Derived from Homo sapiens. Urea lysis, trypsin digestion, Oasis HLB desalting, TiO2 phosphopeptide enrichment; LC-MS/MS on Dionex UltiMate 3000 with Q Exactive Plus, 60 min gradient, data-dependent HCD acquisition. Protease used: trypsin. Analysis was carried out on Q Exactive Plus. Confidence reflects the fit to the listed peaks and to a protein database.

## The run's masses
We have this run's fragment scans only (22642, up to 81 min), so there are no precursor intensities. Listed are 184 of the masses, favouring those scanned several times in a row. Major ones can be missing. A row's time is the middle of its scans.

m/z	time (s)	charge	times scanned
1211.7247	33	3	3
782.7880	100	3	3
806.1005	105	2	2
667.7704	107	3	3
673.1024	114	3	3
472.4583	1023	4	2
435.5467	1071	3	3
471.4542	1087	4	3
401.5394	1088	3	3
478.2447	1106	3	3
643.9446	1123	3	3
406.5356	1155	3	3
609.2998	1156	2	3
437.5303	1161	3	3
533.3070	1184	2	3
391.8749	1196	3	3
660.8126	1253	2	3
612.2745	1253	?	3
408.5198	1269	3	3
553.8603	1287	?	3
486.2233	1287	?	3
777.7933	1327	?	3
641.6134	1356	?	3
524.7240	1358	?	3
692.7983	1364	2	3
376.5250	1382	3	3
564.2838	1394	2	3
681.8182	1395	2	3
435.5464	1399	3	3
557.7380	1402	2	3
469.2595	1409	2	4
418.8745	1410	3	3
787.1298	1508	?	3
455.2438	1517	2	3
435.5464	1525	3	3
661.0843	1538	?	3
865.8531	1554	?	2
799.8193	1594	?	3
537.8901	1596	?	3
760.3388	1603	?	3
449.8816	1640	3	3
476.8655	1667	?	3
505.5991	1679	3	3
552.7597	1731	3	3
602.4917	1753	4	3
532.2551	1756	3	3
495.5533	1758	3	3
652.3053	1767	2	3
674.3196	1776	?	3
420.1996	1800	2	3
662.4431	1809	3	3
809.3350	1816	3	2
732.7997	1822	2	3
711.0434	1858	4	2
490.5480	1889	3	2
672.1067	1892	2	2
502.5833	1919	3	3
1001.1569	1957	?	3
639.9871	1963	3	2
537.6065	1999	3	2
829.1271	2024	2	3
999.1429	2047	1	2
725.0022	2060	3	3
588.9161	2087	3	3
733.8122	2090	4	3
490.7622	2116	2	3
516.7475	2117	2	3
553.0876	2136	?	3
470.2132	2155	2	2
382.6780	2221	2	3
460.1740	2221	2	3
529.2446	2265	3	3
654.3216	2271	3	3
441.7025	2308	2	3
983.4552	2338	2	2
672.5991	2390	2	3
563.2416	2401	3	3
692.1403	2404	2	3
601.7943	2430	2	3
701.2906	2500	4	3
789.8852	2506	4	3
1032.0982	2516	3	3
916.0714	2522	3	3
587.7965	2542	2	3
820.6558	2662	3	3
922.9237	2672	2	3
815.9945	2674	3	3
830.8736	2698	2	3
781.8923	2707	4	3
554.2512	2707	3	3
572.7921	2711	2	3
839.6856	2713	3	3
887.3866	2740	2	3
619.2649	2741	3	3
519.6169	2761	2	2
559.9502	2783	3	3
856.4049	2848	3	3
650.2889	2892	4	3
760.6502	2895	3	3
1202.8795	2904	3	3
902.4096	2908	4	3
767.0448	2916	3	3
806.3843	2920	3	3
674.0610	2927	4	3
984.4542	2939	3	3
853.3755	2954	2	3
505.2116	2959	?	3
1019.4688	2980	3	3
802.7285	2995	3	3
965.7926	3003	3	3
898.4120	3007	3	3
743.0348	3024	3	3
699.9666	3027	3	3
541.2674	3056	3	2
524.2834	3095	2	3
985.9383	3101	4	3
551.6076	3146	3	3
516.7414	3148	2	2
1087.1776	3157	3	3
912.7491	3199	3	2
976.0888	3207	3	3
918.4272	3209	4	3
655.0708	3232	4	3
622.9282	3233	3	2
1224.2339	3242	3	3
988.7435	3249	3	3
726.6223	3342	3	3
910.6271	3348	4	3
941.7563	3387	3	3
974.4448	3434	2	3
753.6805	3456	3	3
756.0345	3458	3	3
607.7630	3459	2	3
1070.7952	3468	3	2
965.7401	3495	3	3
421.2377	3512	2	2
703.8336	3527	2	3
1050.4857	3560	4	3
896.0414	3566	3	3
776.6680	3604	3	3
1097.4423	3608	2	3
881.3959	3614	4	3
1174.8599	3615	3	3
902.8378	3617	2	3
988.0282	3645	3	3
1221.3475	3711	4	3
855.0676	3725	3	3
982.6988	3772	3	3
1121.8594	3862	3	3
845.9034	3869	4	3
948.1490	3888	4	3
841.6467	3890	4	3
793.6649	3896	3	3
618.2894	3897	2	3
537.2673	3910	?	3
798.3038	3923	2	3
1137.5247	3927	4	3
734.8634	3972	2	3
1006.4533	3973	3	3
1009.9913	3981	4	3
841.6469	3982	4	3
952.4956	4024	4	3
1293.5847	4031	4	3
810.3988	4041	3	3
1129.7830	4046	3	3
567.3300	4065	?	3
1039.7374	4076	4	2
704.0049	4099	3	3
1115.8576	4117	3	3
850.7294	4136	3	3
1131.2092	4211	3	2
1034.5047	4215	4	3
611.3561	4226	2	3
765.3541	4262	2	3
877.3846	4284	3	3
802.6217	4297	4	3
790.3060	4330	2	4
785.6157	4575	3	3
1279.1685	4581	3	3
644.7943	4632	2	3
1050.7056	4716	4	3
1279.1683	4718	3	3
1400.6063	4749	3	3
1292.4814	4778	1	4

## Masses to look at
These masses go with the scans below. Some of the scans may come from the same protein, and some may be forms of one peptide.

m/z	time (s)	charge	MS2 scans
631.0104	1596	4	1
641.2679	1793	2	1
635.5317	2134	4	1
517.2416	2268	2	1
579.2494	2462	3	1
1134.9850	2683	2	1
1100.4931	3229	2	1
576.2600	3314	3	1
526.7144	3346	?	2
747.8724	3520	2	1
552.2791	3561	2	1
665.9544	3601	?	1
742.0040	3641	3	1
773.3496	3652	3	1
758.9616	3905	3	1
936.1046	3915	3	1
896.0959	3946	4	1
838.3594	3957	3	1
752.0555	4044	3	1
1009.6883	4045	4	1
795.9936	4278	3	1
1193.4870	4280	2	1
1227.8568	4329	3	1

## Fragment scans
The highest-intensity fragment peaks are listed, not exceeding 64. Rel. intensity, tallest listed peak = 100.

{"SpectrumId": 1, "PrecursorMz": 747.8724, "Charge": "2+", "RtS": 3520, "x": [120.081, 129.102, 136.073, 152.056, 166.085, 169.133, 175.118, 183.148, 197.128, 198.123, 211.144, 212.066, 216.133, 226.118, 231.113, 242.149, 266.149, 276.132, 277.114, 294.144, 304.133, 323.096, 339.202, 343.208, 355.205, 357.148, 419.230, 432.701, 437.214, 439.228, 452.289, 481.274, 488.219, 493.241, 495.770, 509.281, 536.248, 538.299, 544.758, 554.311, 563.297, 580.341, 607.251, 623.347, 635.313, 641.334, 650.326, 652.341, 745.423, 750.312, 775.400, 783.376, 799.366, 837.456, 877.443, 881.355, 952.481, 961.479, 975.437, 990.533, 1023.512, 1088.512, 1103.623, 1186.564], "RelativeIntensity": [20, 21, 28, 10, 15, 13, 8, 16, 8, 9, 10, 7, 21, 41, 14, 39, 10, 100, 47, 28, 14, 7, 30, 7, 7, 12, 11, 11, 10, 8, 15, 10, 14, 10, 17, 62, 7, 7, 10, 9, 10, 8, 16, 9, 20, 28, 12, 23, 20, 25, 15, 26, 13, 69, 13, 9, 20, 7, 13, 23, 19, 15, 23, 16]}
Peak annotations:
166.085	y1 +F
294.144	y2 +Q
745.423	y6
216.133	b2 +SK
750.312	b7
975.437	b9 +PQ
488.219	b9++
1088.512	b10 +L
544.758	b10++
276.132	y2-H2O
277.114	y2-NH3
198.123	b2-H2O
481.274	b5-H3PO4
538.299	b6-H3PO4
652.341	b7-H3PO4
877.443	b9-H3PO4
439.228	b9-H3PO4++
990.533	b10-H3PO4
495.770	b10-H3PO4++
536.248	b10-NH3++
1103.623	b11-H3PO4
339.202	PQL internal
452.289	PQLI internal
580.341	PQLIQ internal
120.081	imm. F
Top hit: SKS[+79.9663]PVGNPQLIQF [0.95]
Protein: Meiosis regulator and mRNA stability factor 1 (MARF1, Q9Y4F3)

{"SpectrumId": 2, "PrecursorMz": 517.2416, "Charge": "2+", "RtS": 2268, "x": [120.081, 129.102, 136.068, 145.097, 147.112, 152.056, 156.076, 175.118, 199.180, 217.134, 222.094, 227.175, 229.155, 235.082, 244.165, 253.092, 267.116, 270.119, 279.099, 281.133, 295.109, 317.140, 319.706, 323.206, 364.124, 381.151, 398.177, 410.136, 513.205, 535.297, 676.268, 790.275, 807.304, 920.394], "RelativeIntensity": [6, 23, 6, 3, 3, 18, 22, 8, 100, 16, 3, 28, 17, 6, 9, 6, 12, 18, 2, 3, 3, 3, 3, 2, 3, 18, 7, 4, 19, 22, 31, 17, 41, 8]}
Peak annotations:
156.076	y1 +H
270.119	y2 +N
398.177	y3 +Q
513.205	y4 +D
676.268	y5 +Y
807.304	y6 +M
920.394	y7 +I
227.175	b2 +II
253.092	y2-NH3
381.151	y3-NH3
790.275	y6-NH3
199.180	a2
267.116	MY-CO internal
279.099	YD internal
295.109	MY internal
410.136	MYD internal
Top hit: IIMYDQNH [0.99]
Protein: RNA polymerase-associated protein CTR9 homolog (CTR9, Q6PD62)

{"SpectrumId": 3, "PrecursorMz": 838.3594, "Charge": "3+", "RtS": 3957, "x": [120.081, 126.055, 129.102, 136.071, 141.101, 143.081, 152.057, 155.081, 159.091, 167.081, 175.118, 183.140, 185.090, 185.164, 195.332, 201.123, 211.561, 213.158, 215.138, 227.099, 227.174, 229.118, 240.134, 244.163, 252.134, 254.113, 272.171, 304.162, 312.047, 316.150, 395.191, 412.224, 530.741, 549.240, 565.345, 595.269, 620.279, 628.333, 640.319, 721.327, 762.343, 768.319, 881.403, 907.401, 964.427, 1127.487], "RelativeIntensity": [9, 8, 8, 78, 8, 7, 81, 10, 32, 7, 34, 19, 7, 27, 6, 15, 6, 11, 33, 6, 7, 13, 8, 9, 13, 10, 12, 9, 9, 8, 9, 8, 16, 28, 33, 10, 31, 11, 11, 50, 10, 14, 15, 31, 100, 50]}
Peak annotations:
175.118	y1 +R
304.162	y2 +E
549.240	y4 +NM
620.279	y5 +A
721.327	y6 +T
907.401	y7 +W
964.427	y8 +G
1127.487	y9 +Y
213.158	b2 +LV
185.164	a2
201.123	VT internal
159.091	imm. W
Top hit: LVSS[+79.9663]PC[+57.0215]C[+57.0215]IVTSTYGWTANMER isolated at M+1 [0.50] or LVS[+79.9663]SPC[+57.0215]C[+57.0215]IVTSTYGWTANMER isolated at M+1 [0.15] or LVSSPC[+57.0215]C[+57.0215]IVT[+79.9663]STYGWTANMER isolated at M+1 [0.10] or LVSSPC[+57.0215]C[+57.0215]IVTS[+79.9663]TYGWTANMER isolated at M+1 [0.10]
Positional isomers that this scan does not fully resolve.
Protein: Heat shock protein HSP 90-beta (HSP90AB1, P08238)

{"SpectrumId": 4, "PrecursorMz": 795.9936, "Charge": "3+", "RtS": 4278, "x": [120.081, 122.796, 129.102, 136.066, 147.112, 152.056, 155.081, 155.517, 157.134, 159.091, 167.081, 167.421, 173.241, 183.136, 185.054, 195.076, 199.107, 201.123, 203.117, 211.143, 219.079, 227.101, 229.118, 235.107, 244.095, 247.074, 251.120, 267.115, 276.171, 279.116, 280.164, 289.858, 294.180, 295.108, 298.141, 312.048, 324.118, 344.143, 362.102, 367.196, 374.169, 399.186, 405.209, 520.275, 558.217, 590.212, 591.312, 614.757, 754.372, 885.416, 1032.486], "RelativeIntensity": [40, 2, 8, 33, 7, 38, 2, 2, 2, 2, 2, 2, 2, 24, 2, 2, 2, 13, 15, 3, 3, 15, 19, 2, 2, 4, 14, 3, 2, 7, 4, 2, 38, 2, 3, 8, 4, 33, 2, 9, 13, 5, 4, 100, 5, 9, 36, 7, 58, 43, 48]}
Peak annotations:
147.112	y1 +K
294.180	y2 +F
520.275	y4 +PE
591.312	y5 +A
754.372	y6 +Y
885.416	y7 +M
1032.486	y8 +F
229.118	b2 +LD
344.143	b3 +D
590.212	b5 +MD
129.102	y1-H2O
276.171	y2-H2O
405.209	y3-H2O
201.123	a2
199.107	PE-CO internal
211.143	PI internal
219.079	DM-CO internal
227.101	PE internal
235.107	YA internal
247.074	DM internal
251.120	FM-CO internal
267.115	MY-CO internal
279.116	FM internal
295.108	MY internal
298.141	APE internal
362.102	DDM internal
374.169	PEF internal
120.081	imm. F
Top hit: LDDMDGSQDS[+79.9663]PIFMYAPEFK [0.90] or LDDMDGS[+79.9663]QDSPIFMYAPEFK [0.05]
Positional isomers that this scan does not fully resolve.
Protein: Thioredoxin-interacting protein (TXNIP, Q9H3M7)

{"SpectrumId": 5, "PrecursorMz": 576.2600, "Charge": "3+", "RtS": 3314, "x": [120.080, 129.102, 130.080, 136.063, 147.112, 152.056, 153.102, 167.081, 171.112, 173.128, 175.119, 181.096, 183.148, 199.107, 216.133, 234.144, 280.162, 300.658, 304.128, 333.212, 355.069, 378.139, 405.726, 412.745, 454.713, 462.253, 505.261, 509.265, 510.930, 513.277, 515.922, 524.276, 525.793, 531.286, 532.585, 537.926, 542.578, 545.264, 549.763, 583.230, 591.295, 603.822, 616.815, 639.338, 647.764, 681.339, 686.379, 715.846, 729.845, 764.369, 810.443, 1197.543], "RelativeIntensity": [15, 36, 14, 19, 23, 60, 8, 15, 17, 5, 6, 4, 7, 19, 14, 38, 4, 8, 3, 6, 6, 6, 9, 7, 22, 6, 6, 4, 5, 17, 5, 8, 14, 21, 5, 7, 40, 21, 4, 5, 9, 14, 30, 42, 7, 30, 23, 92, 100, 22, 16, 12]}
Peak annotations:
147.112	y1 +K
234.144	y2 +S
333.212	y3 +V
462.253	y4 +E
591.295	y5 +E
616.815	y10++
681.339	y11++ +E
542.578	y13+++ +PS[+79.9663]
199.107	b2 +TP
129.102	y1-H2O
216.133	y2-H2O
715.846	y12-H3PO4++
764.369	y13-H3PO4++
181.096	b2-H2O
583.230	b6-H3PO4
171.112	a2
Top hit: TPS[+79.9663]EADRWLEEVSK [0.98]
Protein: Protein numb homolog (NUMB, P49757)

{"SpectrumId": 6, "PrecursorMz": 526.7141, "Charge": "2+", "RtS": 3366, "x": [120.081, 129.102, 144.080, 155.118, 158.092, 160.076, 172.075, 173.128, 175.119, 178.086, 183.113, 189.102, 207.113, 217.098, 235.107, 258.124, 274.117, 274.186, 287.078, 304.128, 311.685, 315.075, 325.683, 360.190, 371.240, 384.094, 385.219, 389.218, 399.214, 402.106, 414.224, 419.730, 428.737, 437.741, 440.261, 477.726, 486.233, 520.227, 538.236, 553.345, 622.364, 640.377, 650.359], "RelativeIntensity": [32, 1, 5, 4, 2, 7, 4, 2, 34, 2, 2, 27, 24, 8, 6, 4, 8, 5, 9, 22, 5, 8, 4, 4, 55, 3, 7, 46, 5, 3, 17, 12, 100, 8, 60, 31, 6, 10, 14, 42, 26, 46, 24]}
Peak annotations:
175.119	y1 +R
274.186	y2 +V
371.240	y3 +P
538.236	y4 +S[+79.9663]
315.075	b2 +S[+79.9663]F
402.106	b3 +S
158.092	y1-NH3
440.261	y4-H3PO4
520.227	y4-H2O
553.345	y5-H3PO4
640.377	y6-H3PO4
217.098	b2-H3PO4
304.128	b3-H3PO4
384.094	b3-H2O
287.078	a2
477.726	parent-H3PO4++
207.113	FS-CO internal
235.107	FS internal
120.081	imm. F
Top hit: S[+79.9663]FSIS[+79.9663]PVR [0.99]
Protein: Protein SON (SON, P18583)

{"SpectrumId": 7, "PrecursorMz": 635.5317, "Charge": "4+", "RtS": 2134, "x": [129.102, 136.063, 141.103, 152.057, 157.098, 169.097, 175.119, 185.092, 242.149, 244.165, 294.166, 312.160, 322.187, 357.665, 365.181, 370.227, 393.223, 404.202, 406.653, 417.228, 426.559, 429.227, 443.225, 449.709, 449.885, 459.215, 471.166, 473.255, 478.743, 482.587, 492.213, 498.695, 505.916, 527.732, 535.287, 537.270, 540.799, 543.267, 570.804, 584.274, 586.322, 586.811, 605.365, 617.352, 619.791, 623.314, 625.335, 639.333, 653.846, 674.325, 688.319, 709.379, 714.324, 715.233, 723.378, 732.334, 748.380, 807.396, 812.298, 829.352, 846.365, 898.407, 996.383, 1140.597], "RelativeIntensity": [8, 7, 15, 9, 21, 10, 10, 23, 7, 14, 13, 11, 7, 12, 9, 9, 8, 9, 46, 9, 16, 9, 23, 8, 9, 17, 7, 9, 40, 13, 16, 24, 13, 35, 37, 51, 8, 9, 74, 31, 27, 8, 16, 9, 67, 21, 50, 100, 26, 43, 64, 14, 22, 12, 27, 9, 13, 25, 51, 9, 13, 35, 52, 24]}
Peak annotations:
244.165	y2 +PK
812.298	y7
406.653	y7++
996.383	y9 +PS
498.695	y9++
294.166	b2 +RH
846.365	b7
492.213	b8++ +H
527.732	b9++ +A
584.274	b10++ +L
619.791	b11++ +A
688.319	b12++ +H
459.215	b12+++
129.102	y1-H2O
157.098	y3-H3PO4++
714.324	y7-H3PO4
357.665	y7-H3PO4++
898.407	y9-H3PO4
449.709	y9-H3PO4++
748.380	b7-H3PO4
443.225	b8-H3PO4++
478.743	b9-H3PO4++
535.287	b10-H3PO4++
1140.597	b11-H3PO4
570.804	b11-H3PO4++
639.333	b12-H3PO4++
723.378	b14-H3PO4++
141.103	PA-CO internal
169.097	PA internal
185.092	PS internal
322.187	LHA internal
393.223	HALA internal
Top hit: RHS[+79.9663]ASNLHALAHPAPSPGSC[+57.0215]S[+79.9663]PK [0.45] or RHSAS[+79.9663]NLHALAHPAPSPGSC[+57.0215]S[+79.9663]PK [0.45]
Positional isomers that this scan does not fully resolve.
Protein: mRNA decay activator protein ZFP36L2 (ZFP36L2, P47974)

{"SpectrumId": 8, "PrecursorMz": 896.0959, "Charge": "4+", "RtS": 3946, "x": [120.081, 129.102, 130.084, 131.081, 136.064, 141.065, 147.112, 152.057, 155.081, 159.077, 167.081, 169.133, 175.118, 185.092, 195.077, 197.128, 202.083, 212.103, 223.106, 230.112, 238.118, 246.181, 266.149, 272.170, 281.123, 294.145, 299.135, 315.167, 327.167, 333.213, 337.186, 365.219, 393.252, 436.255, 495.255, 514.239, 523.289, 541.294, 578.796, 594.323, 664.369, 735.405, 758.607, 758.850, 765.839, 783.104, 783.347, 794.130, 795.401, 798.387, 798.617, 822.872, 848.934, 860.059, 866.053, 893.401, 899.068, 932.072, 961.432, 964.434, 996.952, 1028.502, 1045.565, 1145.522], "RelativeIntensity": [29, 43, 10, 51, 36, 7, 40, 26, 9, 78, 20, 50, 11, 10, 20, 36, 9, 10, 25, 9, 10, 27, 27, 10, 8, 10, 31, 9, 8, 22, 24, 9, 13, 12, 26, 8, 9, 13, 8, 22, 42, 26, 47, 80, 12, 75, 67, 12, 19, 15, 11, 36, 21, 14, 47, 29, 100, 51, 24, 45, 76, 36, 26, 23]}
Peak annotations: no ion series assigned
Top hit: none found

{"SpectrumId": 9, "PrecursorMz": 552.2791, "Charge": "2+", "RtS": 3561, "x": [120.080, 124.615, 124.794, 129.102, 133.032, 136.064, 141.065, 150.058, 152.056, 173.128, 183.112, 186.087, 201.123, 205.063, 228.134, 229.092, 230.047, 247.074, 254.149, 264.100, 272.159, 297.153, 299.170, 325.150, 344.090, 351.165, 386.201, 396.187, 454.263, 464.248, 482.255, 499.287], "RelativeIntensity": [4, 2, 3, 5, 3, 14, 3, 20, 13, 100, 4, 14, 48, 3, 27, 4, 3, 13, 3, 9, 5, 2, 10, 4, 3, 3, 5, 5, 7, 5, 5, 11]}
Peak annotations:
150.058	y1 +M
264.100	y2 +N
201.123	b2 +SL
272.159	b3 +A
386.201	b4 +N
499.287	b5 +L
247.074	y2-NH3
183.112	b2-H2O
254.149	b3-H2O
482.255	b5-NH3
173.128	a2
186.087	AN internal
228.134	NL internal
229.092	NN internal
299.170	LAN internal
Top hit: SLANLNLNNM [0.99]
Protein: mRNA decay activator protein ZFP36L2 (ZFP36L2, P47974)

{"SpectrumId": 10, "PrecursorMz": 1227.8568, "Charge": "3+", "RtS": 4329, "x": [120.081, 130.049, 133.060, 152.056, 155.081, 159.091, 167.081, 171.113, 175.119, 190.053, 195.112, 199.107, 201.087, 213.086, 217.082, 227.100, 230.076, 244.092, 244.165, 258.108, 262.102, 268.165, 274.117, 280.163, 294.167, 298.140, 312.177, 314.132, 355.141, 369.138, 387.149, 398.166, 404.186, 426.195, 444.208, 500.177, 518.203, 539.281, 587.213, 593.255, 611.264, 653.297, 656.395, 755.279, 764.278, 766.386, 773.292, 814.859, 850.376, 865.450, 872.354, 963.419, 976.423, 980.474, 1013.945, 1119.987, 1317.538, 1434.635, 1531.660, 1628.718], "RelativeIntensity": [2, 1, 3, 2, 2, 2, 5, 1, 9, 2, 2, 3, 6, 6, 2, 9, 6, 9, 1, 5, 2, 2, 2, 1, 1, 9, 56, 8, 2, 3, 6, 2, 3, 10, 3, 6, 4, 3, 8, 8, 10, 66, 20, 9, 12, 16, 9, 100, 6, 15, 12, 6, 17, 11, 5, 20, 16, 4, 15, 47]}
Peak annotations:
175.119	y1 +R
312.177	y2 +H
653.297	y5 +PED
766.386	y6 +I
865.450	y7 +V
980.474	y8 +D
1531.660	y12
1628.718	y13 +P
814.859	y13++
850.376	y14++ +A
963.419	y16++ +PE
1013.945	y17++ +T
1119.987	y19++ +PD
294.167	y2-H2O
258.108	b3-H2O
387.149	b4-H2O
171.113	TP-CO internal
195.112	PP internal
199.107	TP internal
201.087	EA internal
213.086	PD internal
217.082	SE internal
227.100	PE internal
298.140	PEA internal
314.132	PDT internal
355.141	PPC[+57.0215] internal
518.203	PPC[+57.0215]Y internal
611.264	PDTPEA internal
159.091	imm. W
Top hit: TSSEMS[+79.9663]WVDLNIPDTPEAPPC[+57.0215]YMDVIPEDHR [0.40] or TSS[+79.9663]EMSWVDLNIPDTPEAPPC[+57.0215]YMDVIPEDHR [0.20] or TS[+79.9663]SEMSWVDLNIPDTPEAPPC[+57.0215]YMDVIPEDHR [0.15] or T[+79.9663]SSEMSWVDLNIPDTPEAPPC[+57.0215]YMDVIPEDHR [0.10]
Positional isomers that this scan does not fully resolve.
Protein: Thioredoxin-interacting protein (TXNIP, Q9H3M7)

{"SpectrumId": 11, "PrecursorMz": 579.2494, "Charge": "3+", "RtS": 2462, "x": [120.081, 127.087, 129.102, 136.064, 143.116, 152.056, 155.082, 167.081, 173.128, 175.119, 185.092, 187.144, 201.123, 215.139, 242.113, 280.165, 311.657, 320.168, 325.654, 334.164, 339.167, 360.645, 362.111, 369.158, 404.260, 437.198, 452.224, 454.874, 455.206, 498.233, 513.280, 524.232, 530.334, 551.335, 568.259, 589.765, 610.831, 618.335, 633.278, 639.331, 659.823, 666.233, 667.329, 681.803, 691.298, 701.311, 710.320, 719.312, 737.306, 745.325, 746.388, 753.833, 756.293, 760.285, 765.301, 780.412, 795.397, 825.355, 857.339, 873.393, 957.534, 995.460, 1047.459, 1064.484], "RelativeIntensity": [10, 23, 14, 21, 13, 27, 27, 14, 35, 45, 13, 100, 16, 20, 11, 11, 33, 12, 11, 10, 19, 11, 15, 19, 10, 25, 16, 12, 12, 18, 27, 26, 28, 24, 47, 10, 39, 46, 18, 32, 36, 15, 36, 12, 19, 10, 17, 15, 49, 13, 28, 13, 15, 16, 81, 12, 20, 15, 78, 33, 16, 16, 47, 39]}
Peak annotations:
175.119	y1 +R
404.260	y3 +TK
795.397	y6 +EDF
201.123	b2 +LS
455.206	y7-NH3++
995.460	y8-H3PO4
498.233	y8-H3PO4++
173.128	a2
120.081	imm. F
Top hit: LSGPSNSS[+79.9663]MEDFTKR [0.85] or something else [0.15]
Protein: Isoform 2 of Ras GTPase-activating protein nGAP (RASAL2, Q9UJF2-2) (or a close relative)

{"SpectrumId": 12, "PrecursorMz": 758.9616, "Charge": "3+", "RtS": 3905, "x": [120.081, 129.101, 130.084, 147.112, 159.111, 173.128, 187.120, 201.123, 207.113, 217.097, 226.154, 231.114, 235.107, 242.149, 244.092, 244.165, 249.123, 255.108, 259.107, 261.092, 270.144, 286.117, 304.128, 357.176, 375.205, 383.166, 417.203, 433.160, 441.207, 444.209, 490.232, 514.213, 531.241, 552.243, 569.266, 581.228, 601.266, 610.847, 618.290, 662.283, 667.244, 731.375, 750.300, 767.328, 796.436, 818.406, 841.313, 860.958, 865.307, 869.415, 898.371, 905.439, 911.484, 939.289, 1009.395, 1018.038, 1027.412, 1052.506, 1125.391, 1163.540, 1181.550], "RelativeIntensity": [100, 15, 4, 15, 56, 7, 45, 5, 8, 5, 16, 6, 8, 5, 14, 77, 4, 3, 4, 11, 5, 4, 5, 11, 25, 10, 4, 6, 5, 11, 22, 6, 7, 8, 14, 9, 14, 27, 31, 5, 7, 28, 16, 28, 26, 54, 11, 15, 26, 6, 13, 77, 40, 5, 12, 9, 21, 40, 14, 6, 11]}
Peak annotations:
147.112	y1 +K
244.165	y2 +P
375.205	y3 +M
490.232	y4 +D
618.290	y5 +Q
731.375	y6 +L
818.406	y7 +S
905.439	y8 +S
1052.506	y9 +F
1181.550	y10 +E
667.244	b6
129.101	y1-H2O
130.084	y1-NH3
226.154	y2-H2O
601.266	y5-NH3
1163.540	y10-H2O
441.207	b5-H3PO4
569.266	b6-H3PO4
865.307	b8-H3PO4
1125.391	b10-H3PO4
173.128	SL-CO internal
201.123	SL internal
207.113	FS-CO internal
217.097	FS-H2O internal
235.107	FS internal
242.149	LQ internal
244.092	QD internal
261.092	EM internal
357.176	LQD internal
444.209	SLQD internal
120.081	imm. F
Top hit: S[+79.9663]VASNQS[+79.9663]EMEFSSLQDMPK [0.55] or SVAS[+79.9663]NQS[+79.9663]EMEFSSLQDMPK [0.45]
Positional isomers that this scan does not fully resolve.
Protein: Cell cycle and apoptosis regulator protein 2 (CCAR2, Q8N163)

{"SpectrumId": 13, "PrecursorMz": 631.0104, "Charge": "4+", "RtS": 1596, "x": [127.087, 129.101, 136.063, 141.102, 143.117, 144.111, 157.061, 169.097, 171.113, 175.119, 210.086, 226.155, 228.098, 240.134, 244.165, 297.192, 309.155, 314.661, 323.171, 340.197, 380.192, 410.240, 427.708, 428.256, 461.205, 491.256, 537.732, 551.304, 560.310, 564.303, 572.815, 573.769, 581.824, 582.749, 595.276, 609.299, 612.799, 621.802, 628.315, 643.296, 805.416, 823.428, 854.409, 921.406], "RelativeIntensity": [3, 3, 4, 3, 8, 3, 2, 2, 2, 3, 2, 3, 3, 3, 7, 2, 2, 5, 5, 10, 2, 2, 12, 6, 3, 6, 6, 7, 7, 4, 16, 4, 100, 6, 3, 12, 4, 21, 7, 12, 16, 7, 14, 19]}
Peak annotations:
175.119	y1 +R
491.256	y5
628.315	y6 +H
314.661	y6++
854.409	y8 +PE
427.708	y8++
171.113	b2 +GL
240.134	b3-H3PO4
143.117	a2
Top hit: GLS[+79.9663]SAGGGS[+79.9663]PHREDAQPEHSASAR [0.50] or GLSS[+79.9663]AGGGS[+79.9663]PHREDAQPEHSASAR [0.30] or GLS[+79.9663]S[+79.9663]AGGGSPHREDAQPEHSASAR [0.10]
Positional isomers that this scan does not fully resolve.
Protein: Transcription factor IIIB 90 kDa subunit (BRF1, Q92994)

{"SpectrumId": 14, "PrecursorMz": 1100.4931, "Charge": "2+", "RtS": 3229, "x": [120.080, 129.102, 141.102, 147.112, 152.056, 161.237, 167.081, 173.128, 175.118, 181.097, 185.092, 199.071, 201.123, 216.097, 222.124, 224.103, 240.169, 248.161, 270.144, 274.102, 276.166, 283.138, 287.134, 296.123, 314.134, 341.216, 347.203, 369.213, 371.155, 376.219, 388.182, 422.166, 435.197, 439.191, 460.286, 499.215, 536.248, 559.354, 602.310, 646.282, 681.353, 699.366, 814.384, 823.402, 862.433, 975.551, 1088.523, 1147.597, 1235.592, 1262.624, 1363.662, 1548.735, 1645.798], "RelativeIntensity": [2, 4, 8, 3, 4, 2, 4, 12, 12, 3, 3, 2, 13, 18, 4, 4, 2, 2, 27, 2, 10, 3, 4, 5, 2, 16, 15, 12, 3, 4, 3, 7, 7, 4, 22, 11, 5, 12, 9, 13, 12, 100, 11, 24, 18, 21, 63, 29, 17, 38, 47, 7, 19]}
Peak annotations:
147.112	y1 +K
248.161	y2 +T
376.219	y4 +GA
602.310	y6 +PE
699.366	y7 +P
862.433	y8 +Y
1088.523	y10 +PE
1235.592	y11 +F
1363.662	y12 +Q
201.123	b2 +TV
129.102	y1-H2O
681.353	y7-H2O
536.248	y10-NH3++
270.144	b3-H3PO4
369.213	b4-H3PO4
173.128	a2
167.081	PS-H2O internal
185.092	PS internal
274.102	SEG internal
296.123	PSE-H2O internal
314.134	PSE internal
371.155	PSEG internal
499.215	PSEGQ internal
646.282	PSEGQF internal
120.080	imm. F
Top hit: TVS[+79.9663]VPSEGQFPEYPPEGATK [0.70] or TVSVPS[+79.9663]EGQFPEYPPEGATK [0.25]
Positional isomers that this scan does not fully resolve.
Protein: Isoform 2 of Ras GTPase-activating protein nGAP (RASAL2, Q9UJF2-2)

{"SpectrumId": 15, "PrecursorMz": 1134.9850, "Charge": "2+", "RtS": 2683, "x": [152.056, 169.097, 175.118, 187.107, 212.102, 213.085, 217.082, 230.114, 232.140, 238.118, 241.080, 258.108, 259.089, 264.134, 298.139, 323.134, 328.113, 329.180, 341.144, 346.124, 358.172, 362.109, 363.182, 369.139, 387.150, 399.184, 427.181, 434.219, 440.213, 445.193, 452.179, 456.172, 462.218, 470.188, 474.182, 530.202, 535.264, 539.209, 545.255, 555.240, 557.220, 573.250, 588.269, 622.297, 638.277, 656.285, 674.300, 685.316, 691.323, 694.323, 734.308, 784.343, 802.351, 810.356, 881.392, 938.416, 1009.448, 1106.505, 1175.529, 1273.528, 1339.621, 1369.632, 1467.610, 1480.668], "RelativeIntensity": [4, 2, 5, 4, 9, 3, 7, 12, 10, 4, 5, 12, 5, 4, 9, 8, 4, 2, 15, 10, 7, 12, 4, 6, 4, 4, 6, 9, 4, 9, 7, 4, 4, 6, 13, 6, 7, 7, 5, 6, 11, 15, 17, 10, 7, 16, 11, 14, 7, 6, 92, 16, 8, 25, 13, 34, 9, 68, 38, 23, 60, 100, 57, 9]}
Peak annotations:
175.118	y1 +R
232.140	y2 +G
363.182	y3 +M
434.219	y4 +A
535.264	y5 +T
622.297	y6 +S
810.356	y8 +GM
881.392	y9 +A
938.416	y10 +G
1009.448	y11 +A
1106.505	y12 +P
1467.610	y15 +PPS[+79.9663]
734.308	y15++
187.107	b2 +VS
445.193	b4 +EE
573.250	b5 +Q
674.300	b6 +T
802.351	b7 +Q
1175.529	y13-H3PO4
588.269	y13-H3PO4++
1369.632	y15-H3PO4
685.316	y15-H3PO4++
169.097	b2-H2O
298.139	b3-H2O
427.181	b4-H2O
555.240	b5-H2O
656.285	b6-H2O
784.343	b7-H2O
545.255	a5
212.102	QT-H2O internal
217.082	SE internal
230.114	QT internal
258.108	EQ internal
328.113	SEE-H2O internal
346.124	SEE internal
358.172	QTQ internal
362.109	PPS[+79.9663] internal
369.139	EEQ-H2O internal
387.150	EEQ internal
474.182	SEEQ internal
530.202	PPS[+79.9663]PA internal
Top hit: VSEEQTQPPS[+79.9663]PAGAGMSTAMGR [0.99]
Protein: Gamma-interferon-inducible protein 16 (IFI16, Q16666)

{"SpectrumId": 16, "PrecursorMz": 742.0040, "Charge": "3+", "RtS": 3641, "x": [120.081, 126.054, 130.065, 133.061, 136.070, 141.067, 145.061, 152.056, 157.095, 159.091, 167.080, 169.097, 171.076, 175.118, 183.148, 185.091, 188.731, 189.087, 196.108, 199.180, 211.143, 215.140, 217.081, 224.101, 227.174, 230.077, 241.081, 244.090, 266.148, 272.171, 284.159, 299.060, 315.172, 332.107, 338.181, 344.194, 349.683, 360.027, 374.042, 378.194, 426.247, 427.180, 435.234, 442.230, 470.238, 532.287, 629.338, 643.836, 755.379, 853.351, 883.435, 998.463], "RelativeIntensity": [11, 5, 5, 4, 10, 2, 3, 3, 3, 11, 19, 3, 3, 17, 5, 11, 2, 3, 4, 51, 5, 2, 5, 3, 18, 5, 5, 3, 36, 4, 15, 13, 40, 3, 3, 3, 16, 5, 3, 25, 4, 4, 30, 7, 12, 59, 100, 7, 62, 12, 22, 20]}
Peak annotations:
175.118	y1 +R
338.181	y2 +Y
435.234	y3 +P
532.287	y4 +P
629.338	y5 +P
315.172	y5++
853.351	y7 +GS[+79.9663]
427.180	y7++
227.174	b2 +LL
349.683	y6-H3PO4++
755.379	y7-H3PO4
378.194	y7-H3PO4++
883.435	y9-H3PO4
998.463	y10-H3PO4
199.180	a2
157.095	PS-CO internal
167.080	PS-H2O internal
183.148	LP-CO internal
185.091	PS internal
189.087	SE-CO internal
211.143	LP internal
217.081	SE internal
244.090	DGA internal
266.148	PSV-H2O internal
284.159	PSV internal
332.107	SED internal
470.238	PSVW internal
159.091	imm. W
Top hit: LLPSVWSESEDGAGS[+79.9663]PPPYR [0.99]
Protein: Methyl-CpG-binding domain protein 1 (MBD1, Q9UIS9)

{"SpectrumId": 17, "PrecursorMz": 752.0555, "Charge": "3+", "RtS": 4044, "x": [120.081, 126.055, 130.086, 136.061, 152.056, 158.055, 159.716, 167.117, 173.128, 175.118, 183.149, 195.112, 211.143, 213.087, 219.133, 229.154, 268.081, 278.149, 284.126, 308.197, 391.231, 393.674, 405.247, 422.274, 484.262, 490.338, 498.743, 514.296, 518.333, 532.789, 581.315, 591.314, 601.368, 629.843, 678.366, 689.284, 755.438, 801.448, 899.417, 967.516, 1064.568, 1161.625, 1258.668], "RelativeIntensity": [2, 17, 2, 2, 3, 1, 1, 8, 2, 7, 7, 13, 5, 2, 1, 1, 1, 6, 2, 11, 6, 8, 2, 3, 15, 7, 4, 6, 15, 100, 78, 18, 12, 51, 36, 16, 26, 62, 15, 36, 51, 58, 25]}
Peak annotations:
175.118	y1 +R
514.296	y4 +PLE
755.438	y6 +IQ
967.516	y8 +PD
484.262	y8++
1064.568	y9 +P
532.789	y9++
1161.625	y10 +P
581.315	y10++
1258.668	y11 +P
629.843	y11++
678.366	y12++ +P
689.284	b6
899.417	b8 +PI
284.126	b3-H3PO4
591.314	b6-H3PO4
801.448	b8-H3PO4
167.117	PP-CO internal
183.149	PL-CO internal
195.112	PP internal
211.143	PL internal
213.087	PD internal
308.197	PPL internal
405.247	PPLP internal
518.333	PPLPI internal
Top hit: AET[+79.9663]PPLPIPPPPPDIQPLER [0.99]
Protein: Homeobox and leucine zipper protein Homez (HOMEZ, Q8IX15)

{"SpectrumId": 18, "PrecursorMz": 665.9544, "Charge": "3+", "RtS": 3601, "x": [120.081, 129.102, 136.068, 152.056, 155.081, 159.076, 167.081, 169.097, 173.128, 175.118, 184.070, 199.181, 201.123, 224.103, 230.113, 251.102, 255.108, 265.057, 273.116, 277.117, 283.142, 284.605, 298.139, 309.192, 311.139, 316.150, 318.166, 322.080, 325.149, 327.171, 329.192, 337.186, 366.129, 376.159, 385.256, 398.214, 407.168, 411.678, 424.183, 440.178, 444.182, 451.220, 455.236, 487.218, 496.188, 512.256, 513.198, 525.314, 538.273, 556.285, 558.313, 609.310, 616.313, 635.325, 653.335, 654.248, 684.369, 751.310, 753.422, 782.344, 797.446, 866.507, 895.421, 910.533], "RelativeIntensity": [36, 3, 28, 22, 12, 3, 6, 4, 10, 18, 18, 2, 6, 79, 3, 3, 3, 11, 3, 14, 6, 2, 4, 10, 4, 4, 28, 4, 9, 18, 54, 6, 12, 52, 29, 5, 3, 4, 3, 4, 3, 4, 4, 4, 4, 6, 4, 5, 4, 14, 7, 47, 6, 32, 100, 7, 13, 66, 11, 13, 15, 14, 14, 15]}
Peak annotations:
175.118	y1 +R
329.192	y3 +PG
496.188	y4 +S[+79.9663]
751.310	y7 +PGT
376.159	y7++
411.678	y8++ +A
201.123	b2 +IS
316.150	b3 +D
398.214	y4-H3PO4
556.285	y6-H3PO4
653.335	y7-H3PO4
327.171	y7-H3PO4++
298.139	b3-H2O
173.128	a2
155.081	PG internal
159.076	SA internal
169.097	AP internal
265.057	S[+79.9663]P internal
273.116	AGGS internal
277.117	FE internal
283.142	YF-CO internal
311.139	YF internal
322.080	S[+79.9663]PG internal
366.129	SDY internal
424.183	FEF internal
440.178	YFE internal
513.198	SDYF internal
120.081	imm. F
Top hit: ISDYFEFAGGSAPGTS[+79.9663]PGR [0.90]
Protein: Serine/threonine-protein kinase tousled-like 2 (TLK2, Q86UE8)

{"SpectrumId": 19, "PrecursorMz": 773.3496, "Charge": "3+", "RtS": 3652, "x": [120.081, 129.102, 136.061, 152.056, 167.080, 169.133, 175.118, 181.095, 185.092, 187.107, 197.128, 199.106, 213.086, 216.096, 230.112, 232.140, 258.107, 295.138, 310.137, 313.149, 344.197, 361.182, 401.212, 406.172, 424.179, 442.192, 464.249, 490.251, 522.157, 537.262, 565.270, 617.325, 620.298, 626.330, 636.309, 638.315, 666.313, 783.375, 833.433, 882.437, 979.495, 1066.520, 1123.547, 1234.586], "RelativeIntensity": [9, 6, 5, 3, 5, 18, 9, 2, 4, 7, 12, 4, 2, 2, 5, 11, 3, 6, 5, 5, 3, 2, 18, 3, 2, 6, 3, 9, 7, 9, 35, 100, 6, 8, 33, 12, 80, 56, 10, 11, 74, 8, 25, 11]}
Peak annotations:
175.118	y1 +R
232.140	y2 +G
361.182	y3 +E
181.095	y3++
565.270	y5 +GF
636.309	y6 +A
783.375	y7 +F
882.437	y8 +V
979.495	y9 +P
490.251	y9++
1066.520	y10 +S
1123.547	y11 +G
1234.586	y12-H2O
442.192	b5-H3PO4
522.157	b5-H2O
167.080	PS-H2O internal
169.133	PV-CO internal
185.092	PS internal
197.128	PV internal
199.106	PT internal
216.096	SQ internal
230.112	QE-CO internal
258.107	QE internal
295.138	PSQ-H2O internal
313.149	PSQ internal
344.197	PVF internal
120.081	imm. F
Top hit: SSS[+79.9663]PTLTPSQEGSPVFAGFEGR [0.50] or SS[+79.9663]SPTLTPSQEGSPVFAGFEGR [0.20] or S[+79.9663]SSPTLTPSQEGSPVFAGFEGR [0.15] or SSSPTLT[+79.9663]PSQEGSPVFAGFEGR [0.05]
Positional isomers that this scan does not fully resolve.
Protein: MSL complex subunit 3B (MSL3B, P0C860)

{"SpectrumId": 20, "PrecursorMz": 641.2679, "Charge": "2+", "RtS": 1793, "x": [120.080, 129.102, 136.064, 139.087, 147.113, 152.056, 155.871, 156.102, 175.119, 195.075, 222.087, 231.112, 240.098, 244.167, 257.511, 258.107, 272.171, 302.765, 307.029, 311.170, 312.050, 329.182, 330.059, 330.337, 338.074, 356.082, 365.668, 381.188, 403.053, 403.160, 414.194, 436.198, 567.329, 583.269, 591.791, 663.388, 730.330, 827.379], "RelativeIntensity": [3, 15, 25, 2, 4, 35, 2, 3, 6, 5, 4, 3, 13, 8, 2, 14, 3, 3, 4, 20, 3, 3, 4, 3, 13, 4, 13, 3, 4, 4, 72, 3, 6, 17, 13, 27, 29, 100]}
Peak annotations:
175.119	y1 +R
272.171	y2 +P
730.330	y6
365.668	y6++
827.379	y7 +P
414.194	y7++
356.082	b3 +SS[+79.9663]T
258.107	b3-H3PO4
338.074	b3-H2O
Top hit: SS[+79.9663]TVPPSC[+57.0215]NPR [0.40] or S[+79.9663]STVPPSC[+57.0215]NPR [0.40] or SST[+79.9663]VPPSC[+57.0215]NPR [0.15]
Positional isomers that this scan does not fully resolve.
Protein: Isoform 2 of Diacylglycerol kinase zeta (DGKZ, Q13574-1)

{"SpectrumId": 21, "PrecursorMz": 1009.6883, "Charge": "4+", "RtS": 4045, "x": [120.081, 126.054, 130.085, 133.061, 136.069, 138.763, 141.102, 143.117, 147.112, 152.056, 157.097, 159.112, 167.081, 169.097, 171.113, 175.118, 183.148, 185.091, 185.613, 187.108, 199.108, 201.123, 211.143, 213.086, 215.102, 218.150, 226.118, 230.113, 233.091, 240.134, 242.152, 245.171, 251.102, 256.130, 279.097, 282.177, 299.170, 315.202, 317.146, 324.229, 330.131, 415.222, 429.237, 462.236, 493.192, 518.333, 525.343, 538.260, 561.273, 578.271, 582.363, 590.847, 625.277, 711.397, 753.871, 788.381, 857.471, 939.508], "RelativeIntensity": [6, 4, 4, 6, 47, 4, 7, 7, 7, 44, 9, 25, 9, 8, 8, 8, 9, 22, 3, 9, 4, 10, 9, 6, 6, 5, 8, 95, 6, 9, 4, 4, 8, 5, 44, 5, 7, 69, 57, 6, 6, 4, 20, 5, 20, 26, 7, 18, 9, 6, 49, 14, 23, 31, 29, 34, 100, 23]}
Peak annotations:
147.112	y1 +K
218.150	y2 +A
315.202	y3 +P
525.343	y5 +PL
582.363	y6 +G
711.397	y7 +E
939.508	y9 +DI
279.097	b2 +YD
493.192	b4 +VD
130.085	y1-NH3
201.123	y2-NH3
753.871	y16-H3PO4++
788.381	b7-H2O
251.102	a2
330.131	DVD internal
429.237	DLSL internal
Top hit: YDVDLSLTTQDTEHDMVISTS[+79.9663]PSGGS[+79.9663]EADIEGPLPAK [0.15] or YDVDLS[+79.9663]LTTQDTEHDMVISTSPSGGS[+79.9663]EADIEGPLPAK [0.15] or YDVDLSLTTQDTEHDMVISTS[+79.9663]PS[+79.9663]GGSEADIEGPLPAK [0.10] or YDVDLS[+79.9663]LTTQDTEHDMVISTSPS[+79.9663]GGSEADIEGPLPAK [0.10] or something else [0.50]
Positional isomers that this scan does not fully resolve.
Protein: Protein SON (SON, P18583), if the peptide is right

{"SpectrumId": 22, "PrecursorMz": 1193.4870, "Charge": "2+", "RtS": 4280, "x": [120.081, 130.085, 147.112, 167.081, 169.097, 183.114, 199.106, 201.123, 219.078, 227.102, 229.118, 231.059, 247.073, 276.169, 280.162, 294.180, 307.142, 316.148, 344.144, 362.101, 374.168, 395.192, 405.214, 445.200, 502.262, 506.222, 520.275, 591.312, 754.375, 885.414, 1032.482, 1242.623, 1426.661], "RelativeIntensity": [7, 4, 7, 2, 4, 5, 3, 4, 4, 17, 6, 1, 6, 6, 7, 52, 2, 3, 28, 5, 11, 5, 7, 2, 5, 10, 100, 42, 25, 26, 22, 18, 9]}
The same neutral mass as scan 4, in a different charge state and at about the same time. Shared peaks include that scan's b3, y1, y2, y4, y5, y6, y7 and y8.
Peak annotations:
147.112	y1 +K
294.180	y2 +F
520.275	y4 +PE
591.312	y5 +A
754.375	y6 +Y
885.414	y7 +M
1032.482	y8 +F
1242.623	y10 +PI
229.118	b2 +LD
344.144	b3 +D
130.085	y1-NH3
276.169	y2-H2O
405.214	y3-H2O
502.262	y4-H2O
1426.661	y12-H3PO4
201.123	a2
316.148	a3
169.097	AP internal
199.106	PE-CO internal
219.078	DM-CO internal
227.102	PE internal
231.059	DD internal
247.073	DM internal
362.101	DDM internal
374.168	PEF internal
120.081	imm. F
Top hit: LDDMDGSQDS[+79.9663]PIFMYAPEFK [0.95]
Protein: Thioredoxin-interacting protein (TXNIP, Q9H3M7)

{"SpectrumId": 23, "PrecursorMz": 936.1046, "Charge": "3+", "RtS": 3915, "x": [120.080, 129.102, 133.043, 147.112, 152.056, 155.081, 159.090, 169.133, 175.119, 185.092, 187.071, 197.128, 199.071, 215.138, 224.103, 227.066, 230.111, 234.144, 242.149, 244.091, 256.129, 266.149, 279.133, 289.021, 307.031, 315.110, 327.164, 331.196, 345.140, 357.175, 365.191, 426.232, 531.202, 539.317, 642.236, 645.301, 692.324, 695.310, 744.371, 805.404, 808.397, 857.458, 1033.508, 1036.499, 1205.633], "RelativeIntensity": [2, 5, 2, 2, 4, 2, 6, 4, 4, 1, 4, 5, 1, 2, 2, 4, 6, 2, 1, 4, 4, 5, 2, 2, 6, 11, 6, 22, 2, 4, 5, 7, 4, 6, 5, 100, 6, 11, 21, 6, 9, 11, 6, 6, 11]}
Peak annotations:
147.112	y1 +K
234.144	y2 +S
331.196	y3 +P
645.301	y6 +PGC[+57.0215]
744.371	y7 +V
857.458	y8 +L
187.071	b2 +AD
531.202	b5 +TQD
129.102	y1-H2O
642.236	b6-H2O
155.081	PG internal
169.133	PV-CO internal
185.092	PS internal
197.128	PV internal
215.138	LT internal
230.111	TQ internal
244.091	QD internal
256.129	TPG internal
315.110	PGC[+57.0215] internal
327.164	PGTA internal
345.140	DTQ internal
357.175	TPGT internal
426.232	PGTAV internal
539.317	PGTAVL internal
133.043	imm. C(cam)
159.090	imm. W
Top hit: ADTQDEWTPGTAVLTS[+79.9663]PVLVPGC[+57.0215]PSK [0.70] or ADTQDEWTPGTAVLT[+79.9663]SPVLVPGC[+57.0215]PSK [0.15] or ADTQDEWT[+79.9663]PGTAVLTSPVLVPGC[+57.0215]PSK [0.05]
Positional isomers that this scan does not fully resolve.
Protein: Methyl-CpG-binding domain protein 1 (MBD1, Q9UIS9)

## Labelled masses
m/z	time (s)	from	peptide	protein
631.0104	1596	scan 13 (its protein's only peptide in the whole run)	GLS[+79.9663]SAGGGS[+79.9663]PHREDAQPEHSASAR (site uncertain)	BRF1 (rests on one peptide)
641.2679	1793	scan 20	SS[+79.9663]TVPPSC[+57.0215]NPR (site uncertain)	DGKZ
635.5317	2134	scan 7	RHS[+79.9663]ASNLHALAHPAPSPGSC[+57.0215]S[+79.9663]PK (site uncertain)	ZFP36L2
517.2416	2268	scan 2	IIMYDQNH	CTR9
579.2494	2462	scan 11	LSGPSNSS[+79.9663]MEDFTKR	RASAL2 (or a close relative)
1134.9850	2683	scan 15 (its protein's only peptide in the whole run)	VSEEQTQPPS[+79.9663]PAGAGMSTAMGR	IFI16 (rests on one peptide)
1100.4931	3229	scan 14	TVS[+79.9663]VPSEGQFPEYPPEGATK (site uncertain)	RASAL2
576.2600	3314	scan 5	TPS[+79.9663]EADRWLEEVSK	NUMB
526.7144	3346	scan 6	S[+79.9663]FSIS[+79.9663]PVR	SON
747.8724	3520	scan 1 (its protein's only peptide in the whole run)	SKS[+79.9663]PVGNPQLIQF	MARF1 (rests on one peptide)
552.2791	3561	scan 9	SLANLNLNNM	ZFP36L2
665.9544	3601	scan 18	ISDYFEFAGGSAPGTS[+79.9663]PGR	TLK2
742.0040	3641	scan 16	LLPSVWSESEDGAGS[+79.9663]PPPYR	MBD1
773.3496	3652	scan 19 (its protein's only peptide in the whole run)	SSS[+79.9663]PTLTPSQEGSPVFAGFEGR (site uncertain)	MSL3B (rests on one peptide)
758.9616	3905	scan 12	S[+79.9663]VASNQS[+79.9663]EMEFSSLQDMPK (site uncertain)	CCAR2
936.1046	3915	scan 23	ADTQDEWTPGTAVLTS[+79.9663]PVLVPGC[+57.0215]PSK (site uncertain)	MBD1
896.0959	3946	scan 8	not assigned	-
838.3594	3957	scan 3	LVSS[+79.9663]PC[+57.0215]C[+57.0215]IVTSTYGWTANMER isolated at M+1 (site uncertain)	HSP90AB1
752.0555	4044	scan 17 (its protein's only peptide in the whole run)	AET[+79.9663]PPLPIPPPPPDIQPLER	HOMEZ (rests on one peptide)
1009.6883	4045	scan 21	YDVDLSLTTQDTEHDMVISTS[+79.9663]PSGGS[+79.9663]EADIEGPLPAK (only a guess)	SON, if the peptide is right
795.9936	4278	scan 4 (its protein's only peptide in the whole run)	LDDMDGSQDS[+79.9663]PIFMYAPEFK (site uncertain)	TXNIP (rests on one peptide)
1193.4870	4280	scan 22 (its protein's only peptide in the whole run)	LDDMDGSQDS[+79.9663]PIFMYAPEFK	TXNIP (rests on one peptide)
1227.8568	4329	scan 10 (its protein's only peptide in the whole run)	TSSEMS[+79.9663]WVDLNIPDTPEAPPC[+57.0215]YMDVIPEDHR (site uncertain)	TXNIP (rests on one peptide)

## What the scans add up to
- Scans 4, 10 and 22: 2 peptides of Thioredoxin-interacting protein (TXNIP, Q9H3M7). These scans cover residues 313-343 and 352-371 of its 391 residues.
- Scans 7 and 9: 2 peptides of mRNA decay activator protein ZFP36L2 (ZFP36L2, P47974). These scans cover residues 21-30 and 55-77 of its 494 residues.
- Scans 11 and 14: 2 peptides of Isoform 2 of Ras GTPase-activating protein nGAP (RASAL2, Q9UJF2-2). These scans cover residues 132-151 and 964-978 of its 1280 residues. 1 of the peptides could also come from a close relative.
- Scans 16 and 23: 2 peptides of Methyl-CpG-binding domain protein 1 (MBD1, Q9UIS9). These scans cover residues 385-404 and 503-528 of its 605 residues.